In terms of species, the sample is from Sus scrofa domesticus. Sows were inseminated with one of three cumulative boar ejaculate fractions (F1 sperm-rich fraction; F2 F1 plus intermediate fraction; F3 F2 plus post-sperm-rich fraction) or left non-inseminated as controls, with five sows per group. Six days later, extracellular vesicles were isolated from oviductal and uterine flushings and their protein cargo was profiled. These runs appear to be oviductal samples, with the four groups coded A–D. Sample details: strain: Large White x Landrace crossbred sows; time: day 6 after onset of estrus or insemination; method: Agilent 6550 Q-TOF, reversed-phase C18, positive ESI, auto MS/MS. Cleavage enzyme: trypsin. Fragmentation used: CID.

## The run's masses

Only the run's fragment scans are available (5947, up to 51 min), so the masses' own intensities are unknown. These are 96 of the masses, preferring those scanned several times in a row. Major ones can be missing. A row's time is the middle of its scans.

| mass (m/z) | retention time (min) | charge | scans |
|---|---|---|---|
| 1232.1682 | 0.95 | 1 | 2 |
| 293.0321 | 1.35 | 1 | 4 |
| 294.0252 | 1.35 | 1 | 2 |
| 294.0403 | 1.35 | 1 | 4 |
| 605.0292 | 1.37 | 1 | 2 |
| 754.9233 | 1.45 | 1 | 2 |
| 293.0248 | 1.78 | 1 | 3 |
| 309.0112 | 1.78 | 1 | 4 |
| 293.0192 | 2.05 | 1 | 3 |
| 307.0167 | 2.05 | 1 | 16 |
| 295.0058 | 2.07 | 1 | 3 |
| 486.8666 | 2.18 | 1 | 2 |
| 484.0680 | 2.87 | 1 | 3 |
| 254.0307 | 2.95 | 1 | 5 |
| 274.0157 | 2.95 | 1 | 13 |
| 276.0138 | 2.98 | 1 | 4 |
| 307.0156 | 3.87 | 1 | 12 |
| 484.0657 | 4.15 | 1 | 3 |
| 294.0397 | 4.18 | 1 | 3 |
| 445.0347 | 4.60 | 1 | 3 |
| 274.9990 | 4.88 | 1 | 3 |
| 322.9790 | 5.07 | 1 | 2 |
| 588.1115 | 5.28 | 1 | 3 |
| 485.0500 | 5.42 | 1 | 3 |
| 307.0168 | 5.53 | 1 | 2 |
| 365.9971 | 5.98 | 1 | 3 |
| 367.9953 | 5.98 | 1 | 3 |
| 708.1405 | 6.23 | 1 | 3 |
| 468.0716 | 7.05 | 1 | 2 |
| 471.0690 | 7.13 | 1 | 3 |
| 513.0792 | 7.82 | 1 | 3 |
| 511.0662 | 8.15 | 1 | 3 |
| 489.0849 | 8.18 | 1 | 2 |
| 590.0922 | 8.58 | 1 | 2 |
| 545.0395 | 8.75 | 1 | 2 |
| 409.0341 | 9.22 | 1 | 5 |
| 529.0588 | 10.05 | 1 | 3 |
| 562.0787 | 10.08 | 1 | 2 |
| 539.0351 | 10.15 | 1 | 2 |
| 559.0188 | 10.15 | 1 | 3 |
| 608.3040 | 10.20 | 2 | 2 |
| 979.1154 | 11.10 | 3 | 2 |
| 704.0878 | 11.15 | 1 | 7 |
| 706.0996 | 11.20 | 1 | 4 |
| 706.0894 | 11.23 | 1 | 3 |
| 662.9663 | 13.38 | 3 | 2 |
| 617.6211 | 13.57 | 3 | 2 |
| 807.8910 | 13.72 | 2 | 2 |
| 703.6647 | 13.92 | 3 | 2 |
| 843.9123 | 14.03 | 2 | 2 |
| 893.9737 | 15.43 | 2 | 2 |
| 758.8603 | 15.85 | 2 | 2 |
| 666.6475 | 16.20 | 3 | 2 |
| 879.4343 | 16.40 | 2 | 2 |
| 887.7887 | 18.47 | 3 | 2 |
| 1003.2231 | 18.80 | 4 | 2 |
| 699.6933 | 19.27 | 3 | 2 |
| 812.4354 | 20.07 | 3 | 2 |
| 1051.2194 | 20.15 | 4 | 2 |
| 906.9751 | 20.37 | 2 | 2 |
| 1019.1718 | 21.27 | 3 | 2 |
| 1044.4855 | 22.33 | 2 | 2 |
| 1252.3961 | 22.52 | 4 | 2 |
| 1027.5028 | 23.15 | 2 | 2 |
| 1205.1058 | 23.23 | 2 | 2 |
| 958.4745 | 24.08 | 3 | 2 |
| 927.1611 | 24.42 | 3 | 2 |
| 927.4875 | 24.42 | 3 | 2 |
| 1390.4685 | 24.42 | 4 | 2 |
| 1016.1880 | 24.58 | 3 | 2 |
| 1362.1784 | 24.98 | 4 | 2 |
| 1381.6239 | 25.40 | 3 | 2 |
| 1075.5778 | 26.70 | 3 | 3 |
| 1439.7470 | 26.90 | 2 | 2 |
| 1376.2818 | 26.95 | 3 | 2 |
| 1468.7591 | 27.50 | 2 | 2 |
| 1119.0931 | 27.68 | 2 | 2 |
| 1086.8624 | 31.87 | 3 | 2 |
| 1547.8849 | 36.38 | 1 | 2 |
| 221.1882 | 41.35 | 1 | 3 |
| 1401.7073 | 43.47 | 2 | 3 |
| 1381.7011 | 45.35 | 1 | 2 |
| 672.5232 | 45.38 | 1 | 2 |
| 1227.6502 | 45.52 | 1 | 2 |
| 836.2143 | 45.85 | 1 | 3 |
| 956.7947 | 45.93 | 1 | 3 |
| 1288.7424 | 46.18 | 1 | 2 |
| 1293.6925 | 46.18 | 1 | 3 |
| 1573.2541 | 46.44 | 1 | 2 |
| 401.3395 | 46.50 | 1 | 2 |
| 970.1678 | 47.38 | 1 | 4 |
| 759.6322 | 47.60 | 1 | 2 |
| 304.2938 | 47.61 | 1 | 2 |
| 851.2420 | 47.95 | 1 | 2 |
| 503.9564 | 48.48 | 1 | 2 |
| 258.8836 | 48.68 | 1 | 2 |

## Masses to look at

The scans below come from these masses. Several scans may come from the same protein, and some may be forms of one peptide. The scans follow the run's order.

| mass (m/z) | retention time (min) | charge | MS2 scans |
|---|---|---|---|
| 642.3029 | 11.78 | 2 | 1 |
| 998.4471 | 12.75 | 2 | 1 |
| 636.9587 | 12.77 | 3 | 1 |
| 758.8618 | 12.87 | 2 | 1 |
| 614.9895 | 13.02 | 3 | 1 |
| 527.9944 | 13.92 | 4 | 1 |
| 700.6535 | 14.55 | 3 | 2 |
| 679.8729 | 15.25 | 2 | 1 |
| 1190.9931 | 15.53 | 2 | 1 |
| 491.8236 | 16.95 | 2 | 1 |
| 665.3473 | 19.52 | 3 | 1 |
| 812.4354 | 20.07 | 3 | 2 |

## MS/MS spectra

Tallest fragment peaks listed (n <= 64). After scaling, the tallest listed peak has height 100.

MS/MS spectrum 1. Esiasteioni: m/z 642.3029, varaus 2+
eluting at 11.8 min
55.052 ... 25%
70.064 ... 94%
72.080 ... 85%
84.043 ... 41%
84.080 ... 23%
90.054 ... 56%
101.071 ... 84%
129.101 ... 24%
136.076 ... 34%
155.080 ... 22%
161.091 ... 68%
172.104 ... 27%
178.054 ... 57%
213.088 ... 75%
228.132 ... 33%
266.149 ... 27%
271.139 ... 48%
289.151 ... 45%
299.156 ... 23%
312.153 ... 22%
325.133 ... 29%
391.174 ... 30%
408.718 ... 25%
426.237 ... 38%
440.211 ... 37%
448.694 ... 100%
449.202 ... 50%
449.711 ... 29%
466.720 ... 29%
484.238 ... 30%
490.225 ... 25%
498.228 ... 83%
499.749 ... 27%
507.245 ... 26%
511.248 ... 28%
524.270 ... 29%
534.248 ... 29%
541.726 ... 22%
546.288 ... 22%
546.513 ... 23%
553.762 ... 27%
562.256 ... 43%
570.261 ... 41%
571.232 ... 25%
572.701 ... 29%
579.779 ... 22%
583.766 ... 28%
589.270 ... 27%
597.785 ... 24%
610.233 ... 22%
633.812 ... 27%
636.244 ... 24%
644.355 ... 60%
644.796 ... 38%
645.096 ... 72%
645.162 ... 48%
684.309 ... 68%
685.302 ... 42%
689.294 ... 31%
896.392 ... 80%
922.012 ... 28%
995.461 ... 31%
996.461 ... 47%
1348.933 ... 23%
Best hit: LGHDFNPDVQAA (very strong)
Peak annotations:
55.052 ... 25% ?
70.064 ... 94% immonium P
72.080 ... 85% immonium V
84.043 ... 41% immonium Q-NH3
84.080 ... 23% ?
90.054 ... 56% y1
101.071 ... 84% immonium Q
129.101 ... 24% ?
136.076 ... 34% ?
155.080 ... 22% ?
161.091 ... 68% y2
172.104 ... 27% ?
178.054 ... 57% ?
213.088 ... 75% ?
228.132 ... 33% ?
266.149 ... 27% ?
271.139 ... 48% y3-H2O
289.151 ... 45% y3
299.156 ... 23% ?
312.153 ... 22% internal PDV
325.133 ... 29% ?
391.174 ... 30% ?
408.718 ... 25% ?
426.237 ... 38% ?
440.211 ... 37% internal PDVQ
448.694 ... 100% b8++
449.202 ... 50% ?
449.711 ... 29% ?
466.720 ... 29% ?
484.238 ... 30% ?
490.225 ... 25% ?
498.228 ... 83% b9++
499.749 ... 27% ?
507.245 ... 26% ?
511.248 ... 28% internal PDVQA
524.270 ... 29% ?
534.248 ... 29% ?
541.726 ... 22% ?
546.288 ... 22% ?
546.513 ... 23% ?
553.762 ... 27% ?
562.256 ... 43% b10++
570.261 ... 41% b5
571.232 ... 25% ?
572.701 ... 29% ?
579.779 ... 22% ?
583.766 ... 28% ?
589.270 ... 27% b11-NH3++
597.785 ... 24% b11++
610.233 ... 22% ?
633.812 ... 27% ?
636.244 ... 24% ?
644.355 ... 60% ?
644.796 ... 38% ?
645.096 ... 72% ?
645.162 ... 48% ?
684.309 ... 68% b6
685.302 ... 42% ?
689.294 ... 31% ?
896.392 ... 80% b8
922.012 ... 28% ?
995.461 ... 31% b9
996.461 ... 47% ?
1348.933 ... 23% ?

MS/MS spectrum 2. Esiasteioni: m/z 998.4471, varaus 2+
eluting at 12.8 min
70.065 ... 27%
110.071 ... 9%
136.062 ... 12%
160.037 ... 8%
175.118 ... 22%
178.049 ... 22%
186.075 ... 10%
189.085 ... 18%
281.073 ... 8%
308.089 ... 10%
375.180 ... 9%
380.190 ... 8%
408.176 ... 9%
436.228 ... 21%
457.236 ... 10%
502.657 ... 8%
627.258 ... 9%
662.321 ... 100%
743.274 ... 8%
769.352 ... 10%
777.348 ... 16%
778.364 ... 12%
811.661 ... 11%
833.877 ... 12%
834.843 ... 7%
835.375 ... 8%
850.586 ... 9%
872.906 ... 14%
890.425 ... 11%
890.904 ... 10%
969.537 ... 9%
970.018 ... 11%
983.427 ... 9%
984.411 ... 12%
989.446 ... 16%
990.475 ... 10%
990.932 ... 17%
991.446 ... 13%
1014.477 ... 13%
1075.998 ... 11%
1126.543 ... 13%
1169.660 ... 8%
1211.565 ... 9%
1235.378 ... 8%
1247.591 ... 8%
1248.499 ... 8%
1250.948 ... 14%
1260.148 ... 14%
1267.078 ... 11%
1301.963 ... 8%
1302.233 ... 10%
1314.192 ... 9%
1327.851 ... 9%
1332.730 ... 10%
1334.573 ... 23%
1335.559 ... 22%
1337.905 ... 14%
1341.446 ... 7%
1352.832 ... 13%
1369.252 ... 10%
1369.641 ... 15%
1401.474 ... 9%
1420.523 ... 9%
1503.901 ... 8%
Best hit: SELHC[+57.0215]DQLHVDPENFR (very strong)
Peak annotations:
70.065 ... 27% immonium P
110.071 ... 9% immonium H
136.062 ... 12% ?
160.037 ... 8% ?
175.118 ... 22% y1
178.049 ... 22% ?
186.075 ... 10% ?
189.085 ... 18% a2
281.073 ... 8% ?
308.089 ... 10% ?
375.180 ... 9% ?
380.190 ... 8% internal ELH
408.176 ... 9% ?
436.228 ... 21% y3
457.236 ... 10% ?
502.657 ... 8% ?
627.258 ... 9% b5
662.321 ... 100% y5
743.274 ... 8% ?
769.352 ... 10% ?
777.348 ... 16% y6
778.364 ... 12% ?
811.661 ... 11% ?
833.877 ... 12% y13++
834.843 ... 7% ?
835.375 ... 8% ?
850.586 ... 9% ?
872.906 ... 14% ?
890.425 ... 11% ?
890.904 ... 10% ?
969.537 ... 9% ?
970.018 ... 11% ?
983.427 ... 9% b8
984.411 ... 12% ?
989.446 ... 16% prec-H2O++
990.475 ... 10% ?
990.932 ... 17% ?
991.446 ... 13% ?
1014.477 ... 13% ?
1075.998 ... 11% ?
1126.543 ... 13% y9
1169.660 ... 8% ?
1211.565 ... 9% ?
1235.378 ... 8% ?
1247.591 ... 8% ?
1248.499 ... 8% ?
1250.948 ... 14% ?
1260.148 ... 14% ?
1267.078 ... 11% ?
1301.963 ... 8% ?
1302.233 ... 10% ?
1314.192 ... 9% ?
1327.851 ... 9% ?
1332.730 ... 10% ?
1334.573 ... 23% b11
1335.559 ... 22% ?
1337.905 ... 14% ?
1341.446 ... 7% ?
1352.832 ... 13% ?
1369.252 ... 10% ?
1369.641 ... 15% y11
1401.474 ... 9% ?
1420.523 ... 9% ?
1503.901 ... 8% ?

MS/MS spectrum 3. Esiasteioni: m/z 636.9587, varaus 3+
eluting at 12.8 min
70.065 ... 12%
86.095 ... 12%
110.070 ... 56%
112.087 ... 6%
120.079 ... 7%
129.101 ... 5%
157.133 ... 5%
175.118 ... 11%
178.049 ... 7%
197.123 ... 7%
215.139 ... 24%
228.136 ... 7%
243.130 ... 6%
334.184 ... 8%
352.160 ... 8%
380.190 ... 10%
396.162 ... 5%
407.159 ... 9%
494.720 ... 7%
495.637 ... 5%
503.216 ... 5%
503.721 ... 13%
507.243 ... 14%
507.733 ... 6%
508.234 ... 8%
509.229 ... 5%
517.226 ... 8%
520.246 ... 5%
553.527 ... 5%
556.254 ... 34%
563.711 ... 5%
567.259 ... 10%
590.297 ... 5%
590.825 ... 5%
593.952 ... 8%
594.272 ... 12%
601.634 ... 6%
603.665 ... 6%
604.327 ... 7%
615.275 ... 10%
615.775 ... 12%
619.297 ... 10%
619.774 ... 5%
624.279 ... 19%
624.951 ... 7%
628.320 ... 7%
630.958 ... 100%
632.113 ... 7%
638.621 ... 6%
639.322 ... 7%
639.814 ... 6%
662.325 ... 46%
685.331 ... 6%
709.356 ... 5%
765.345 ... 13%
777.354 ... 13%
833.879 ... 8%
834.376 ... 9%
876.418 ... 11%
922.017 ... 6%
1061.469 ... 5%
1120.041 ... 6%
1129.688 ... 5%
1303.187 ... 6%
Against scan 2, the neutral mass is about 87.03 Da lighter. Shared peaks include scan 2's y1, y5, y6 and y13++.
Best hit: ELHC[+57.0215]DQLHVDPENFR (very strong)
Peak annotations:
70.065 ... 12% immonium P
86.095 ... 12% immonium L/I
110.070 ... 56% immonium H
112.087 ... 6% immonium R-NH3
120.079 ... 7% immonium F
129.101 ... 5% ?
157.133 ... 5% ?
175.118 ... 11% y1
178.049 ... 7% ?
197.123 ... 7% ?
215.139 ... 24% a2
228.136 ... 7% ?
243.130 ... 6% b2
334.184 ... 8% ?
352.160 ... 8% internal HVD
380.190 ... 10% b3
396.162 ... 5% ?
407.159 ... 9% ?
494.720 ... 7% ?
495.637 ... 5% ?
503.216 ... 5% ?
503.721 ... 13% ?
507.243 ... 14% y8++
507.733 ... 6% ?
508.234 ... 8% b8-H2O++
509.229 ... 5% ?
517.226 ... 8% b8++
520.246 ... 5% ?
553.527 ... 5% ?
556.254 ... 34% y13+++
563.711 ... 5% ?
567.259 ... 10% ?
590.297 ... 5% ?
590.825 ... 5% ?
593.952 ... 8% ?
594.272 ... 12% ?
601.634 ... 6% ?
603.665 ... 6% ?
604.327 ... 7% ?
615.275 ... 10% b10-H2O++
615.775 ... 12% b10-NH3++
619.297 ... 10% y10-NH3++
619.774 ... 5% ?
624.279 ... 19% b10++
624.951 ... 7% ?
628.320 ... 7% ?
630.958 ... 100% prec-H2O+++
632.113 ... 7% ?
638.621 ... 6% ?
639.322 ... 7% ?
639.814 ... 6% ?
662.325 ... 46% y5
685.331 ... 6% y11++
709.356 ... 5% ?
765.345 ... 13% y12++
777.354 ... 13% y6
833.879 ... 8% y13++
834.376 ... 9% y13++ isotope
876.418 ... 11% y7
922.017 ... 6% ?
1061.469 ... 5% ?
1120.041 ... 6% ?
1129.688 ... 5% ?
1303.187 ... 6% ?

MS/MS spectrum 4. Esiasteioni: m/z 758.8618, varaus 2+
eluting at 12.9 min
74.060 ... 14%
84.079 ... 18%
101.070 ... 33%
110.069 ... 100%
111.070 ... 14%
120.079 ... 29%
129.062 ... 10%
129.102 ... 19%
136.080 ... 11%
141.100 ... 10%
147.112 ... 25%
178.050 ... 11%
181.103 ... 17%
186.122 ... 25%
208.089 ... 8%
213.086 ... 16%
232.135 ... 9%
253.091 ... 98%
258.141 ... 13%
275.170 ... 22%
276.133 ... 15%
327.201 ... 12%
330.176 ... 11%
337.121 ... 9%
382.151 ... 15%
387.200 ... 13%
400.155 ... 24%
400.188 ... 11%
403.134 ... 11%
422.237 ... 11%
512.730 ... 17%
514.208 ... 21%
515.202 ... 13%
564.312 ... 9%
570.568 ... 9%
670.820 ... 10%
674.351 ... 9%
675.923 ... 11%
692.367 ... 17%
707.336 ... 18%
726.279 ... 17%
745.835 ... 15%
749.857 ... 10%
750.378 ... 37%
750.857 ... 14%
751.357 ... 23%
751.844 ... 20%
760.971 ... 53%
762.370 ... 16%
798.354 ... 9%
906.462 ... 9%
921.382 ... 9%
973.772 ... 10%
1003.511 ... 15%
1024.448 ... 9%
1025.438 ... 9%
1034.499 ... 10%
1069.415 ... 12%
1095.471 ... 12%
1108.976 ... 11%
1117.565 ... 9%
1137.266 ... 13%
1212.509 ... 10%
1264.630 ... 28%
Best hit: HDFNPDVQAAFQK (very strong)
Peak annotations:
74.060 ... 14% ?
84.079 ... 18% immonium K-NH3
101.070 ... 33% immonium Q
110.069 ... 100% immonium H
111.070 ... 14% ?
120.079 ... 29% immonium F
129.062 ... 10% ?
129.102 ... 19% y1-H2O
136.080 ... 11% ?
141.100 ... 10% ?
147.112 ... 25% y1
178.050 ... 11% ?
181.103 ... 17% ?
186.122 ... 25% ?
208.089 ... 8% ?
213.086 ... 16% internal PD
232.135 ... 9% ?
253.091 ... 98% b2
258.141 ... 13% y2-NH3
275.170 ... 22% y2
276.133 ... 15% internal FQ
327.201 ... 12% ?
330.176 ... 11% ?
337.121 ... 9% ?
382.151 ... 15% b3-H2O
387.200 ... 13% ?
400.155 ... 24% b3
400.188 ... 11% ?
403.134 ... 11% ?
422.237 ... 11% y3
512.730 ... 17% b9++
514.208 ... 21% b4
515.202 ... 13% ?
564.312 ... 9% y5
570.568 ... 9% ?
670.820 ... 10% ?
674.351 ... 9% ?
675.923 ... 11% ?
692.367 ... 17% y6
707.336 ... 18% ?
726.279 ... 17% b6
745.835 ... 15% ?
749.857 ... 10% prec-H2O++
750.378 ... 37% ?
750.857 ... 14% ?
751.357 ... 23% ?
751.844 ... 20% ?
760.971 ... 53% ?
762.370 ... 16% ?
798.354 ... 9% ?
906.462 ... 9% y8
921.382 ... 9% ?
973.772 ... 10% ?
1003.511 ... 15% y9
1024.448 ... 9% b9
1025.438 ... 9% ?
1034.499 ... 10% ?
1069.415 ... 12% ?
1095.471 ... 12% b10
1108.976 ... 11% ?
1117.565 ... 9% y10
1137.266 ... 13% ?
1212.509 ... 10% ?
1264.630 ... 28% y11

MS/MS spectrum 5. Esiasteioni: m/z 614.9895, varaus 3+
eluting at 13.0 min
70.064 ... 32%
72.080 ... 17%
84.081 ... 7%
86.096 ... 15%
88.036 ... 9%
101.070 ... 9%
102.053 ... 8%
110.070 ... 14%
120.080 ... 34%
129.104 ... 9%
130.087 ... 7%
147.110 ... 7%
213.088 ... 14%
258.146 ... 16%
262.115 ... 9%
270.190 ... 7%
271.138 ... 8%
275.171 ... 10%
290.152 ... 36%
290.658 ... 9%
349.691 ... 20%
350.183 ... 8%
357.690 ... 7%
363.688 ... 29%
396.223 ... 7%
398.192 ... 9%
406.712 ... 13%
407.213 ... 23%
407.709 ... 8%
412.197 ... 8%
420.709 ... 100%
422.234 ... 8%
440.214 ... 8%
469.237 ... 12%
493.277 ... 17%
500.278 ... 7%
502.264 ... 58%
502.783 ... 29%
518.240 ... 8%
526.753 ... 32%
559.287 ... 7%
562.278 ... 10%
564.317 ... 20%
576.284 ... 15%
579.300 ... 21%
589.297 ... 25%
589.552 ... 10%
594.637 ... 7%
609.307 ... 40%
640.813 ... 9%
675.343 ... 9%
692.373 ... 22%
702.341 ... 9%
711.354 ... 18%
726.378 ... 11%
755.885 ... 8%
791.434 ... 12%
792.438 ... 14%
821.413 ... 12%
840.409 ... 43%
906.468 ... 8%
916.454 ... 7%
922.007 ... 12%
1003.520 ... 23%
Compared with scan 4, this peptide measures about 326.24 Da heavier. The peaks in common include that scan's y2, y3, y5, y6, y8 and y9. Moved by the same mass: scan 4's b3 to 726.378 (b6 here).
Best hit: RLGHDFNPDVQAAFQK (very strong)
Peak annotations:
70.064 ... 32% immonium P
72.080 ... 17% immonium V
84.081 ... 7% immonium K-NH3
86.096 ... 15% immonium L/I
88.036 ... 9% ?
101.070 ... 9% immonium Q
102.053 ... 8% ?
110.070 ... 14% immonium H
120.080 ... 34% immonium F
129.104 ... 9% ?
130.087 ... 7% y1-NH3
147.110 ... 7% ?
213.088 ... 14% internal PD
258.146 ... 16% y2-NH3
262.115 ... 9% ?
270.190 ... 7% b2
271.138 ... 8% internal QAA
275.171 ... 10% y2
290.152 ... 36% b5++
290.658 ... 9% ?
349.691 ... 20% ?
350.183 ... 8% ?
357.690 ... 7% ?
363.688 ... 29% b6++
396.223 ... 7% y7++
398.192 ... 9% ?
406.712 ... 13% ?
407.213 ... 23% ?
407.709 ... 8% ?
412.197 ... 8% b7-NH3++
420.709 ... 100% b7++
422.234 ... 8% y3
440.214 ... 8% internal PDVQ
469.237 ... 12% b8++
493.277 ... 17% y4
500.278 ... 7% ?
502.264 ... 58% y9++
502.783 ... 29% ?
518.240 ... 8% b9-NH3++
526.753 ... 32% b9++
559.287 ... 7% y10++
562.278 ... 10% b5-NH3
564.317 ... 20% y5
576.284 ... 15% b10++
579.300 ... 21% b5
589.297 ... 25% ?
589.552 ... 10% ?
594.637 ... 7% ?
609.307 ... 40% prec-NH3+++
640.813 ... 9% ?
675.343 ... 9% y6-NH3
692.373 ... 22% y6
702.341 ... 9% b13-H2O++
711.354 ... 18% b13++
726.378 ... 11% b6
755.885 ... 8% ?
791.434 ... 12% y7
792.438 ... 14% ?
821.413 ... 12% ?
840.409 ... 43% b7
906.468 ... 8% y8
916.454 ... 7% ?
922.007 ... 12% ?
1003.520 ... 23% y9

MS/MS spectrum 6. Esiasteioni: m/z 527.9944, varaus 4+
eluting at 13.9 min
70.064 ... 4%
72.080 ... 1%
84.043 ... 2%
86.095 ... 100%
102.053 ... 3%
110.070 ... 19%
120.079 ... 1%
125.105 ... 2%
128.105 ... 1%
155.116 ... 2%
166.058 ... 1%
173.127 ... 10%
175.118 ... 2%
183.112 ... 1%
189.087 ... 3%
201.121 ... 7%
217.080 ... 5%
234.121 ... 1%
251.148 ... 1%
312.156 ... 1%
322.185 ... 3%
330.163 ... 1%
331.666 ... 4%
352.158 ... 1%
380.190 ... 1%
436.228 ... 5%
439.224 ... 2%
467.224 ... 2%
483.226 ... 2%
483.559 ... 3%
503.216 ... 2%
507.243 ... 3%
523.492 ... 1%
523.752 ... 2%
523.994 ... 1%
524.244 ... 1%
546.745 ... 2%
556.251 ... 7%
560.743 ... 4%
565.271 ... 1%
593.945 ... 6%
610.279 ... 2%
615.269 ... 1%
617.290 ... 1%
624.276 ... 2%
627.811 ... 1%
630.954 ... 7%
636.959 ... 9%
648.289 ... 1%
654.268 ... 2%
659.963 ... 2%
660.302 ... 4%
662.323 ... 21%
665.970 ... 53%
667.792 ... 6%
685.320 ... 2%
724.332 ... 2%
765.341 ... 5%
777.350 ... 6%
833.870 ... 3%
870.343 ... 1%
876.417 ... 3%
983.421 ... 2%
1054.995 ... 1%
Compared with scan 2, this peptide measures about 113.07 Da heavier. Shared peaks include scan 2's y1, y3, y5, y6 and y13++.
Best hit: LSELHC[+57.0215]DQLHVDPENFR (very strong)
Peak annotations:
70.064 ... 4% immonium P
72.080 ... 1% immonium V
84.043 ... 2% immonium E-H2O
86.095 ... 100% immonium L/I
102.053 ... 3% immonium E
110.070 ... 19% immonium H
120.079 ... 1% immonium F
125.105 ... 2% ?
128.105 ... 1% ?
155.116 ... 2% ?
166.058 ... 1% ?
173.127 ... 10% a2
175.118 ... 2% y1
183.112 ... 1% b2-H2O
189.087 ... 3% internal SE-CO
201.121 ... 7% b2
217.080 ... 5% internal SE
234.121 ... 1% ?
251.148 ... 1% internal LH
312.156 ... 1% b3-H2O
322.185 ... 3% y2
330.163 ... 1% b3
331.666 ... 4% y5++
352.158 ... 1% internal HVD
380.190 ... 1% internal ELH
436.228 ... 5% y3
439.224 ... 2% ?
467.224 ... 2% internal SELH
483.226 ... 2% b12+++
483.559 ... 3% b12+++ isotope
503.216 ... 2% ?
507.243 ... 3% y8++
523.492 ... 1% prec-H2O++++
523.752 ... 2% ?
523.994 ... 1% ?
524.244 ... 1% ?
546.745 ... 2% ?
556.251 ... 7% y13+++
560.743 ... 4% ?
565.271 ... 1% y4
593.945 ... 6% y14+++
610.279 ... 2% ?
615.269 ... 1% ?
617.290 ... 1% b10++
624.276 ... 2% ?
627.811 ... 1% y10++
630.954 ... 7% ?
636.959 ... 9% y15+++
648.289 ... 1% ?
654.268 ... 2% ?
659.963 ... 2% ?
660.302 ... 4% ?
662.323 ... 21% y5
665.970 ... 53% y16+++
667.792 ... 6% ?
685.320 ... 2% y11++
724.332 ... 2% b12++
765.341 ... 5% y12++
777.350 ... 6% y6
833.870 ... 3% y13++
870.343 ... 1% ?
876.417 ... 3% y7
983.421 ... 2% b8
1054.995 ... 1% prec++

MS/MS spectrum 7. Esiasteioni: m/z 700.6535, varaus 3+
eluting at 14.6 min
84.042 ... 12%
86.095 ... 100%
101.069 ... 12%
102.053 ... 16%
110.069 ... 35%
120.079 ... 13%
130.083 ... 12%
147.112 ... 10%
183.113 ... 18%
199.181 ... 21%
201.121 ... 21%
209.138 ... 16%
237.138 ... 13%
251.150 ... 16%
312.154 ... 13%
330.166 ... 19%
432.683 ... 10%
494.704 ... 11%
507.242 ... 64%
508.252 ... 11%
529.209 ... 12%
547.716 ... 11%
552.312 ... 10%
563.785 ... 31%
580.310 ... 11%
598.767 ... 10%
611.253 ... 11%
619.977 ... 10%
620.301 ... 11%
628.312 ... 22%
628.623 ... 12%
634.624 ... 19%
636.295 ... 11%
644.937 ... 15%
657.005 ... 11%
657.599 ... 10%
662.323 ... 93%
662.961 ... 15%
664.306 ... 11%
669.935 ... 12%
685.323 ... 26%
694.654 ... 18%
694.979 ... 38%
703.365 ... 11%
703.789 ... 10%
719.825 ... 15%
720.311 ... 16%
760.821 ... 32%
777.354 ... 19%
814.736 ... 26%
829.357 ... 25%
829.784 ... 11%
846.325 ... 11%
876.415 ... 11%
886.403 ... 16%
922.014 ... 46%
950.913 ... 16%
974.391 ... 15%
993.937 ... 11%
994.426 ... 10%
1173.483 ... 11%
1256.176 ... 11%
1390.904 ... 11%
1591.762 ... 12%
Compared with scan 6, this peptide measures about 9.01 Da lighter. The peaks in common include scan 6's b2, b3, y5, y6, y7, y8++ and y11++. Shifted by that mass, divided by the ion's charge: scan 6's b8 to 974.391, b12++ to 719.825, y12++ to 760.821, y13++ to 829.357, y16+++ to 662.961.
Best hit: LSELHC[+47.9847]DQLHVDPENFR (strong)
Peak annotations:
84.042 ... 12% ?
86.095 ... 100% immonium L/I
101.069 ... 12% ?
102.053 ... 16% immonium E
110.069 ... 35% immonium H
120.079 ... 13% immonium F
130.083 ... 12% ?
147.112 ... 10% ?
183.113 ... 18% b2-H2O
199.181 ... 21% ?
201.121 ... 21% b2
209.138 ... 16% ?
237.138 ... 13% ?
251.150 ... 16% internal LH
312.154 ... 13% b3-H2O
330.166 ... 19% b3
432.683 ... 10% ?
494.704 ... 11% ?
507.242 ... 64% y8++
508.252 ... 11% ?
529.209 ... 12% ?
547.716 ... 11% ?
552.312 ... 10% a5
563.785 ... 31% y9++
580.310 ... 11% b5
598.767 ... 10% ?
611.253 ... 11% ?
619.977 ... 10% ?
620.301 ... 11% ?
628.312 ... 22% ?
628.623 ... 12% ?
634.624 ... 19% ?
636.295 ... 11% ?
644.937 ... 15% ?
657.005 ... 11% ?
657.599 ... 10% ?
662.323 ... 93% y5
662.961 ... 15% y16+++
664.306 ... 11% ?
669.935 ... 12% ?
685.323 ... 26% y11++
694.654 ... 18% prec-H2O+++
694.979 ... 38% prec-NH3+++
703.365 ... 11% ?
703.789 ... 10% ?
719.825 ... 15% b12++
720.311 ... 16% ?
760.821 ... 32% y12++
777.354 ... 19% y6
814.736 ... 26% ?
829.357 ... 25% y13++
829.784 ... 11% ?
846.325 ... 11% b7
876.415 ... 11% y7
886.403 ... 16% ?
922.014 ... 46% ?
950.913 ... 16% ?
974.391 ... 15% b8
993.937 ... 11% y16++
994.426 ... 10% ?
1173.483 ... 11% ?
1256.176 ... 11% ?
1390.904 ... 11% ?
1591.762 ... 12% ?

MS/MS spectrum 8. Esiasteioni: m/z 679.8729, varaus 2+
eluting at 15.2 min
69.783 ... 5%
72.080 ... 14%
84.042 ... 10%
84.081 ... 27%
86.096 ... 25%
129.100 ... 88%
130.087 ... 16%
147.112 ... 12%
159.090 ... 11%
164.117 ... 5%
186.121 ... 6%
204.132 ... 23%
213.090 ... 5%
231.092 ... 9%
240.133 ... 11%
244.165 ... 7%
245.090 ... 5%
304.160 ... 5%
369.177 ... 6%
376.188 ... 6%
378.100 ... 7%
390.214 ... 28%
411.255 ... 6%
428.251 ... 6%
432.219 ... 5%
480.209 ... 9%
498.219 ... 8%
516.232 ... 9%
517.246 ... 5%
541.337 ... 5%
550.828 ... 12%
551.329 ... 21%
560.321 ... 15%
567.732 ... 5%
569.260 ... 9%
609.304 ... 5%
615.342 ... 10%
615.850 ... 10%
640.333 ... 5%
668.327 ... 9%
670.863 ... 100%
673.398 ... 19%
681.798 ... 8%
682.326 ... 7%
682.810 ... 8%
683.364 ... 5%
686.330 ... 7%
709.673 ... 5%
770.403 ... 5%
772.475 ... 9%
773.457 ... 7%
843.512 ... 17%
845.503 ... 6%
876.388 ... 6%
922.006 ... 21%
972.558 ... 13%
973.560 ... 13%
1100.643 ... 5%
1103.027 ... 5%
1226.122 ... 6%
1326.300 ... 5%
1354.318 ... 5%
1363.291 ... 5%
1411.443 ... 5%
Best hit: EEKEAVLGLWGK (very strong)
Peak annotations:
69.783 ... 5% ?
72.080 ... 14% immonium V
84.042 ... 10% ?
84.081 ... 27% immonium K-NH3
86.096 ... 25% immonium L/I
129.100 ... 88% ?
130.087 ... 16% y1-NH3
147.112 ... 12% y1
159.090 ... 11% immonium W
164.117 ... 5% ?
186.121 ... 6% ?
204.132 ... 23% y2
213.090 ... 5% ?
231.092 ... 9% ?
240.133 ... 11% ?
244.165 ... 7% ?
245.090 ... 5% ?
304.160 ... 5% ?
369.177 ... 6% b3-H2O
376.188 ... 6% ?
378.100 ... 7% ?
390.214 ... 28% y3
411.255 ... 6% ?
428.251 ... 6% internal KEAV
432.219 ... 5% ?
480.209 ... 9% ?
498.219 ... 8% b4-H2O
516.232 ... 9% b4
517.246 ... 5% ?
541.337 ... 5% ?
550.828 ... 12% y10++
551.329 ... 21% ?
560.321 ... 15% y5
567.732 ... 5% ?
569.260 ... 9% b5-H2O
609.304 ... 5% ?
615.342 ... 10% y11++
615.850 ... 10% ?
640.333 ... 5% ?
668.327 ... 9% b6-H2O
670.863 ... 100% prec-H2O++
673.398 ... 19% y6
681.798 ... 8% ?
682.326 ... 7% ?
682.810 ... 8% ?
683.364 ... 5% ?
686.330 ... 7% b6
709.673 ... 5% ?
770.403 ... 5% ?
772.475 ... 9% y7
773.457 ... 7% ?
843.512 ... 17% y8
845.503 ... 6% ?
876.388 ... 6% ?
922.006 ... 21% ?
972.558 ... 13% y9
973.560 ... 13% y9 isotope
1100.643 ... 5% y10
1103.027 ... 5% ?
1226.122 ... 6% ?
1326.300 ... 5% ?
1354.318 ... 5% ?
1363.291 ... 5% ?
1411.443 ... 5% ?

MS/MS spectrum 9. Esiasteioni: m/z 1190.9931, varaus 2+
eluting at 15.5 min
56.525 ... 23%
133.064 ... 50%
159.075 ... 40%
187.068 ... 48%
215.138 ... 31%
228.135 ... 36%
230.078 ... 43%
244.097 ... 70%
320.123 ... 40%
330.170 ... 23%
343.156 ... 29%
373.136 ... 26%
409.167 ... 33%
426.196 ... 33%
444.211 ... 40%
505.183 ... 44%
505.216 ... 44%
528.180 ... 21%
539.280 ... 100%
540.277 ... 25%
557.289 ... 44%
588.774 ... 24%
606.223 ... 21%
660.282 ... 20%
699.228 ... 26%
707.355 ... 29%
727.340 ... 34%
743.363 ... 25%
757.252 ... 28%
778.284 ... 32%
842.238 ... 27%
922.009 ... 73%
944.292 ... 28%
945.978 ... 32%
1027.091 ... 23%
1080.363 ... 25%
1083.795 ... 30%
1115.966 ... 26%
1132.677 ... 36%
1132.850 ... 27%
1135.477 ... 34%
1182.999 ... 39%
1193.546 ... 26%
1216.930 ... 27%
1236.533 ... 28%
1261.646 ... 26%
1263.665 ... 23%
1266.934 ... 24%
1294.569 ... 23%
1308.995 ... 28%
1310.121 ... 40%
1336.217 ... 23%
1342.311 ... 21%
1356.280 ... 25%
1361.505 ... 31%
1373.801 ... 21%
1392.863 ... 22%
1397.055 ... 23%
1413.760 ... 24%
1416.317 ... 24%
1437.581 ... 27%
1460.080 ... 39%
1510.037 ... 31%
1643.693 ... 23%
Best hit: DNLTLWTSENQGDEGDTGEGEN (strong)
Peak annotations:
56.525 ... 23% ?
133.064 ... 50% ?
159.075 ... 40% ?
187.068 ... 48% ?
215.138 ... 31% ?
228.135 ... 36% ?
230.078 ... 43% b2
244.097 ... 70% y2-H2O
320.123 ... 40% ?
330.170 ... 23% ?
343.156 ... 29% b3
373.136 ... 26% ?
409.167 ... 33% ?
426.196 ... 33% b4-H2O
444.211 ... 40% b4
505.183 ... 44% y5
505.216 ... 44% ?
528.180 ... 21% ?
539.280 ... 100% b5-H2O
540.277 ... 25% b5-NH3
557.289 ... 44% b5
588.774 ... 24% ?
606.223 ... 21% y6
660.282 ... 20% ?
699.228 ... 26% ?
707.355 ... 29% ?
727.340 ... 34% ?
743.363 ... 25% b6
757.252 ... 28% ?
778.284 ... 32% y8
842.238 ... 27% ?
922.009 ... 73% ?
944.292 ... 28% ?
945.978 ... 32% ?
1027.091 ... 23% ?
1080.363 ... 25% ?
1083.795 ... 30% ?
1115.966 ... 26% ?
1132.677 ... 36% ?
1132.850 ... 27% ?
1135.477 ... 34% ?
1182.999 ... 39% ?
1193.546 ... 26% ?
1216.930 ... 27% ?
1236.533 ... 28% ?
1261.646 ... 26% ?
1263.665 ... 23% ?
1266.934 ... 24% ?
1294.569 ... 23% ?
1308.995 ... 28% ?
1310.121 ... 40% ?
1336.217 ... 23% ?
1342.311 ... 21% ?
1356.280 ... 25% ?
1361.505 ... 31% ?
1373.801 ... 21% ?
1392.863 ... 22% ?
1397.055 ... 23% ?
1413.760 ... 24% ?
1416.317 ... 24% ?
1437.581 ... 27% ?
1460.080 ... 39% ?
1510.037 ... 31% ?
1643.693 ... 23% b15-NH3

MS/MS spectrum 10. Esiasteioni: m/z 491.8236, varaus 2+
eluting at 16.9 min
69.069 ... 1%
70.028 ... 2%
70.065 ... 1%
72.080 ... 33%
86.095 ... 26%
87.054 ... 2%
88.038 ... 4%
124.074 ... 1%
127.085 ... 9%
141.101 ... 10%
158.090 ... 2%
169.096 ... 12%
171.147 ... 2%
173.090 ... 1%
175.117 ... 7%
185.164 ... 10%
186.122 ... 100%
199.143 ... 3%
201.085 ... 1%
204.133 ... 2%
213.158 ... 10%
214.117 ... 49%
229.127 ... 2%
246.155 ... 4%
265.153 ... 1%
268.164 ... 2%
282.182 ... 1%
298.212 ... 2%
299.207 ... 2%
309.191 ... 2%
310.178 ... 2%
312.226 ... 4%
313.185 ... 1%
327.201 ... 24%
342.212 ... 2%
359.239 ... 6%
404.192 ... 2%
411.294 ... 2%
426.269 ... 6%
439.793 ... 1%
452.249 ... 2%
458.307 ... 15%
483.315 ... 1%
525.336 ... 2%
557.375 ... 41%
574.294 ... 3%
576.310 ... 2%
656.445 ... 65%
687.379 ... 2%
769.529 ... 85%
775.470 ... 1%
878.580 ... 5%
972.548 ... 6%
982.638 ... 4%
Best hit: NVIVVVLAR (moderate); else NVLVVVLAR (very weak)
Peak annotations (top candidate):
69.069 ... 1% ?
70.028 ... 2% ?
70.065 ... 1% ?
72.080 ... 33% immonium V
86.095 ... 26% immonium L/I
87.054 ... 2% a1
88.038 ... 4% ?
124.074 ... 1% ?
127.085 ... 9% ?
141.101 ... 10% ?
158.090 ... 2% y1-NH3
169.096 ... 12% ?
171.147 ... 2% internal VV-CO
173.090 ... 1% ?
175.117 ... 7% y1
185.164 ... 10% internal VI-CO
186.122 ... 100% a2
199.143 ... 3% internal VV
201.085 ... 1% ?
204.133 ... 2% ?
213.158 ... 10% internal VI
214.117 ... 49% b2
229.127 ... 2% y2-NH3
246.155 ... 4% y2
265.153 ... 1% ?
268.164 ... 2% ?
282.182 ... 1% ?
298.212 ... 2% internal VVV
299.207 ... 2% a3
309.191 ... 2% b3-H2O
310.178 ... 2% b3-NH3
312.226 ... 4% internal VIV
313.185 ... 1% ?
327.201 ... 24% b3
342.212 ... 2% y3-NH3
359.239 ... 6% y3
404.192 ... 2% ?
411.294 ... 2% internal VIVV
426.269 ... 6% b4
439.793 ... 1% ?
452.249 ... 2% ?
458.307 ... 15% y4
483.315 ... 1% prec-NH3++
525.336 ... 2% b5
557.375 ... 41% y5
574.294 ... 3% ?
576.310 ... 2% ?
656.445 ... 65% y6
687.379 ... 2% ?
769.529 ... 85% y7
775.470 ... 1% ?
878.580 ... 5% ?
972.548 ... 6% ?
982.638 ... 4% prec

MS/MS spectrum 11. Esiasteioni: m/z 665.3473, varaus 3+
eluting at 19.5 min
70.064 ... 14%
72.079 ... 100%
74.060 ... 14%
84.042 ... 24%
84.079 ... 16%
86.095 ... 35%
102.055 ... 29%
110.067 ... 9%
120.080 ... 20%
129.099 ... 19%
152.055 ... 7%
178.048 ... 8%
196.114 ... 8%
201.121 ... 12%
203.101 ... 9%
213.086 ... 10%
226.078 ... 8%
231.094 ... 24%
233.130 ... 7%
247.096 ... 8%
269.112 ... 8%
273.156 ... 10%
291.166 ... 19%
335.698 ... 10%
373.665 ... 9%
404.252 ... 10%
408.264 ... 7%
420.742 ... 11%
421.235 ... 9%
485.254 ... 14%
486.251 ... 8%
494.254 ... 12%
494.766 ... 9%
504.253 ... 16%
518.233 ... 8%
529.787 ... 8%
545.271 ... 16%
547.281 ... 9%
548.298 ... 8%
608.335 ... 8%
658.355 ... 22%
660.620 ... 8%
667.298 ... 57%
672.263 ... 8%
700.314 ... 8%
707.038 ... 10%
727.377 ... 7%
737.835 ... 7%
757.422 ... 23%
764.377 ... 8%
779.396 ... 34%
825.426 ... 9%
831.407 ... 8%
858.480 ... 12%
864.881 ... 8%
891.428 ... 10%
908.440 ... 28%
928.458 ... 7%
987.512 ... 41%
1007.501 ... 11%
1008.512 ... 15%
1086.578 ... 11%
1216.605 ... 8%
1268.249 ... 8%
Best hit: KGPDFLVTEVENGGFLGSK (very strong)
Peak annotations:
70.064 ... 14% immonium P
72.079 ... 100% immonium V
74.060 ... 14% y1++
84.042 ... 24% ?
84.079 ... 16% immonium K-NH3
86.095 ... 35% immonium L/I
102.055 ... 29% immonium E
110.067 ... 9% ?
120.080 ... 20% immonium F
129.099 ... 19% ?
152.055 ... 7% ?
178.048 ... 8% ?
196.114 ... 8% ?
201.121 ... 12% internal VT
203.101 ... 9% ?
213.086 ... 10% internal PD
226.078 ... 8% ?
231.094 ... 24% ?
233.130 ... 7% ?
247.096 ... 8% ?
269.112 ... 8% ?
273.156 ... 10% y3-H2O
291.166 ... 19% y3
335.698 ... 10% ?
373.665 ... 9% ?
404.252 ... 10% y4
408.264 ... 7% ?
420.742 ... 11% b8-H2O++
421.235 ... 9% ?
485.254 ... 14% b9-H2O++
486.251 ... 8% ?
494.254 ... 12% b9++
494.766 ... 9% ?
504.253 ... 16% y10++
518.233 ... 8% ?
529.787 ... 8% ?
545.271 ... 16% b5
547.281 ... 9% ?
548.298 ... 8% ?
608.335 ... 8% y6
658.355 ... 22% b6
660.620 ... 8% ?
667.298 ... 57% ?
672.263 ... 8% ?
700.314 ... 8% ?
707.038 ... 10% ?
727.377 ... 7% ?
737.835 ... 7% ?
757.422 ... 23% b7
764.377 ... 8% ?
779.396 ... 34% y8
825.426 ... 9% ?
831.407 ... 8% ?
858.480 ... 12% b8
864.881 ... 8% ?
891.428 ... 10% y9-NH3
908.440 ... 28% y9
928.458 ... 7% ?
987.512 ... 41% b9
1007.501 ... 11% y10
1008.512 ... 15% ?
1086.578 ... 11% b10
1216.605 ... 8% ?
1268.249 ... 8% ?

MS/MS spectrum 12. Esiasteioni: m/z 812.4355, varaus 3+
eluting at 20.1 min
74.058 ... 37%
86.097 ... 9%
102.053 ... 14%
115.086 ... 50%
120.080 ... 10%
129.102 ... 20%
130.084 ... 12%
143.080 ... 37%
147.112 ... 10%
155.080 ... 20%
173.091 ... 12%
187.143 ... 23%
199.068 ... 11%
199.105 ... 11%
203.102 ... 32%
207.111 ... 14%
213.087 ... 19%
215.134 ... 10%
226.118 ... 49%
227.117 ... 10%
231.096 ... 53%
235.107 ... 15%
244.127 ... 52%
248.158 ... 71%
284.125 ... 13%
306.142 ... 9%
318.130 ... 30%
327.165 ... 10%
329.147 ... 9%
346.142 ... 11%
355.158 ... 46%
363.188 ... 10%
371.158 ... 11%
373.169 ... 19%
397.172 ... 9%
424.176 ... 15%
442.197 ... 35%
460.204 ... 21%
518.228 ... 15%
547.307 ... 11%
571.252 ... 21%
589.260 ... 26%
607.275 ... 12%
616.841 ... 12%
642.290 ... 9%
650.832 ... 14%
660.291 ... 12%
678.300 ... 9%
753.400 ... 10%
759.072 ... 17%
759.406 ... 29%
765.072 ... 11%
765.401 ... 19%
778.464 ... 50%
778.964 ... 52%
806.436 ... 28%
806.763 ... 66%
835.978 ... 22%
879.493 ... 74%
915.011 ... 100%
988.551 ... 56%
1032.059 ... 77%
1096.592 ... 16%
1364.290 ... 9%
Best hit: AATESFASDPILYRPVAVALDTK (very strong)
Peak annotations:
74.058 ... 37% ?
86.097 ... 9% immonium L/I
102.053 ... 14% ?
115.086 ... 50% a2
120.080 ... 10% immonium F
129.102 ... 20% y1-H2O
130.084 ... 12% y1-NH3
143.080 ... 37% b2
147.112 ... 10% y1
155.080 ... 20% ?
173.091 ... 12% y3-H2O++
187.143 ... 23% ?
199.068 ... 11% ?
199.105 ... 11% ?
203.102 ... 32% internal TE-CO
207.111 ... 14% internal SF-CO
213.087 ... 19% internal DP
215.134 ... 10% ?
226.118 ... 49% b3-H2O
227.117 ... 10% ?
231.096 ... 53% internal TE
235.107 ... 15% internal SF
244.127 ... 52% b3
248.158 ... 71% y2
284.125 ... 13% ?
306.142 ... 9% internal SFA
318.130 ... 30% internal TES
327.165 ... 10% ?
329.147 ... 9% ?
346.142 ... 11% ?
355.158 ... 46% b4-H2O
363.188 ... 10% y3
371.158 ... 11% internal ASDP
373.169 ... 19% b4
397.172 ... 9% ?
424.176 ... 15% ?
442.197 ... 35% b5-H2O
460.204 ... 21% b5
518.228 ... 15% ?
547.307 ... 11% y5
571.252 ... 21% ?
589.260 ... 26% b6-H2O
607.275 ... 12% b6
616.841 ... 12% ?
642.290 ... 9% ?
650.832 ... 14% ?
660.291 ... 12% b7-H2O
678.300 ... 9% b7
753.400 ... 10% ?
759.072 ... 17% ?
759.406 ... 29% ?
765.072 ... 11% y21+++
765.401 ... 19% y21+++ isotope
778.464 ... 50% y14++
778.964 ... 52% y14++ isotope
806.436 ... 28% prec-H2O+++
806.763 ... 66% prec-NH3+++
835.978 ... 22% y15++
879.493 ... 74% y16++
915.011 ... 100% y17++
988.551 ... 56% y18++
1032.059 ... 77% y19++
1096.592 ... 16% y20++
1364.290 ... 9% ?

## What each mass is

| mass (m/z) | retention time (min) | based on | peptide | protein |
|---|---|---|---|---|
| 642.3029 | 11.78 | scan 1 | LGHDFNPDVQAA | HBB (or a close relative) |
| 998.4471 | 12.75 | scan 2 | SELHC[+57.0215]DQLHVDPENFR | HBB (or a close relative) |
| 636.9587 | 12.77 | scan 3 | ELHC[+57.0215]DQLHVDPENFR | HBB (or a close relative) |
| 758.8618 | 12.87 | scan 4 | HDFNPDVQAAFQK | HBB (or a close relative) |
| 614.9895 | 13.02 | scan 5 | RLGHDFNPDVQAAFQK | HBB (or a close relative) |
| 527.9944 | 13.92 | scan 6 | LSELHC[+57.0215]DQLHVDPENFR | HBB (or a close relative) |
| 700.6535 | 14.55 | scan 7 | LSELHC[+47.9847]DQLHVDPENFR | HBB (or a close relative) |
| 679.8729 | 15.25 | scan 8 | EEKEAVLGLWGK | HBB (or a close relative) |
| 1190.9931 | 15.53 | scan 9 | DNLTLWTSENQGDEGDTGEGEN | YWHAB |
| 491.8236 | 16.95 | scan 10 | NVIVVVLAR (I or L uncertain) | HBB (or a close relative) |
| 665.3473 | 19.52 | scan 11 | KGPDFLVTEVENGGFLGSK | PKM |
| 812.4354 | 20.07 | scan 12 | AATESFASDPILYRPVAVALDTK | PKM |

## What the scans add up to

- Scans 1, 2, 3, 4, 5, 6, 7, 8 and 10: 8 peptides of Hemoglobin subunit beta (HBB, P02067). These scans cover residues 7-18, 89-105 and 109-133 of its 147 residues. 3 of the peptides could also come from a close relative.
- Scans 11 and 12: 2 peptides of Pyruvate kinase (PKM, A0A0B8S031). These scans cover residues 93-115 and 188-206 of its 531 residues.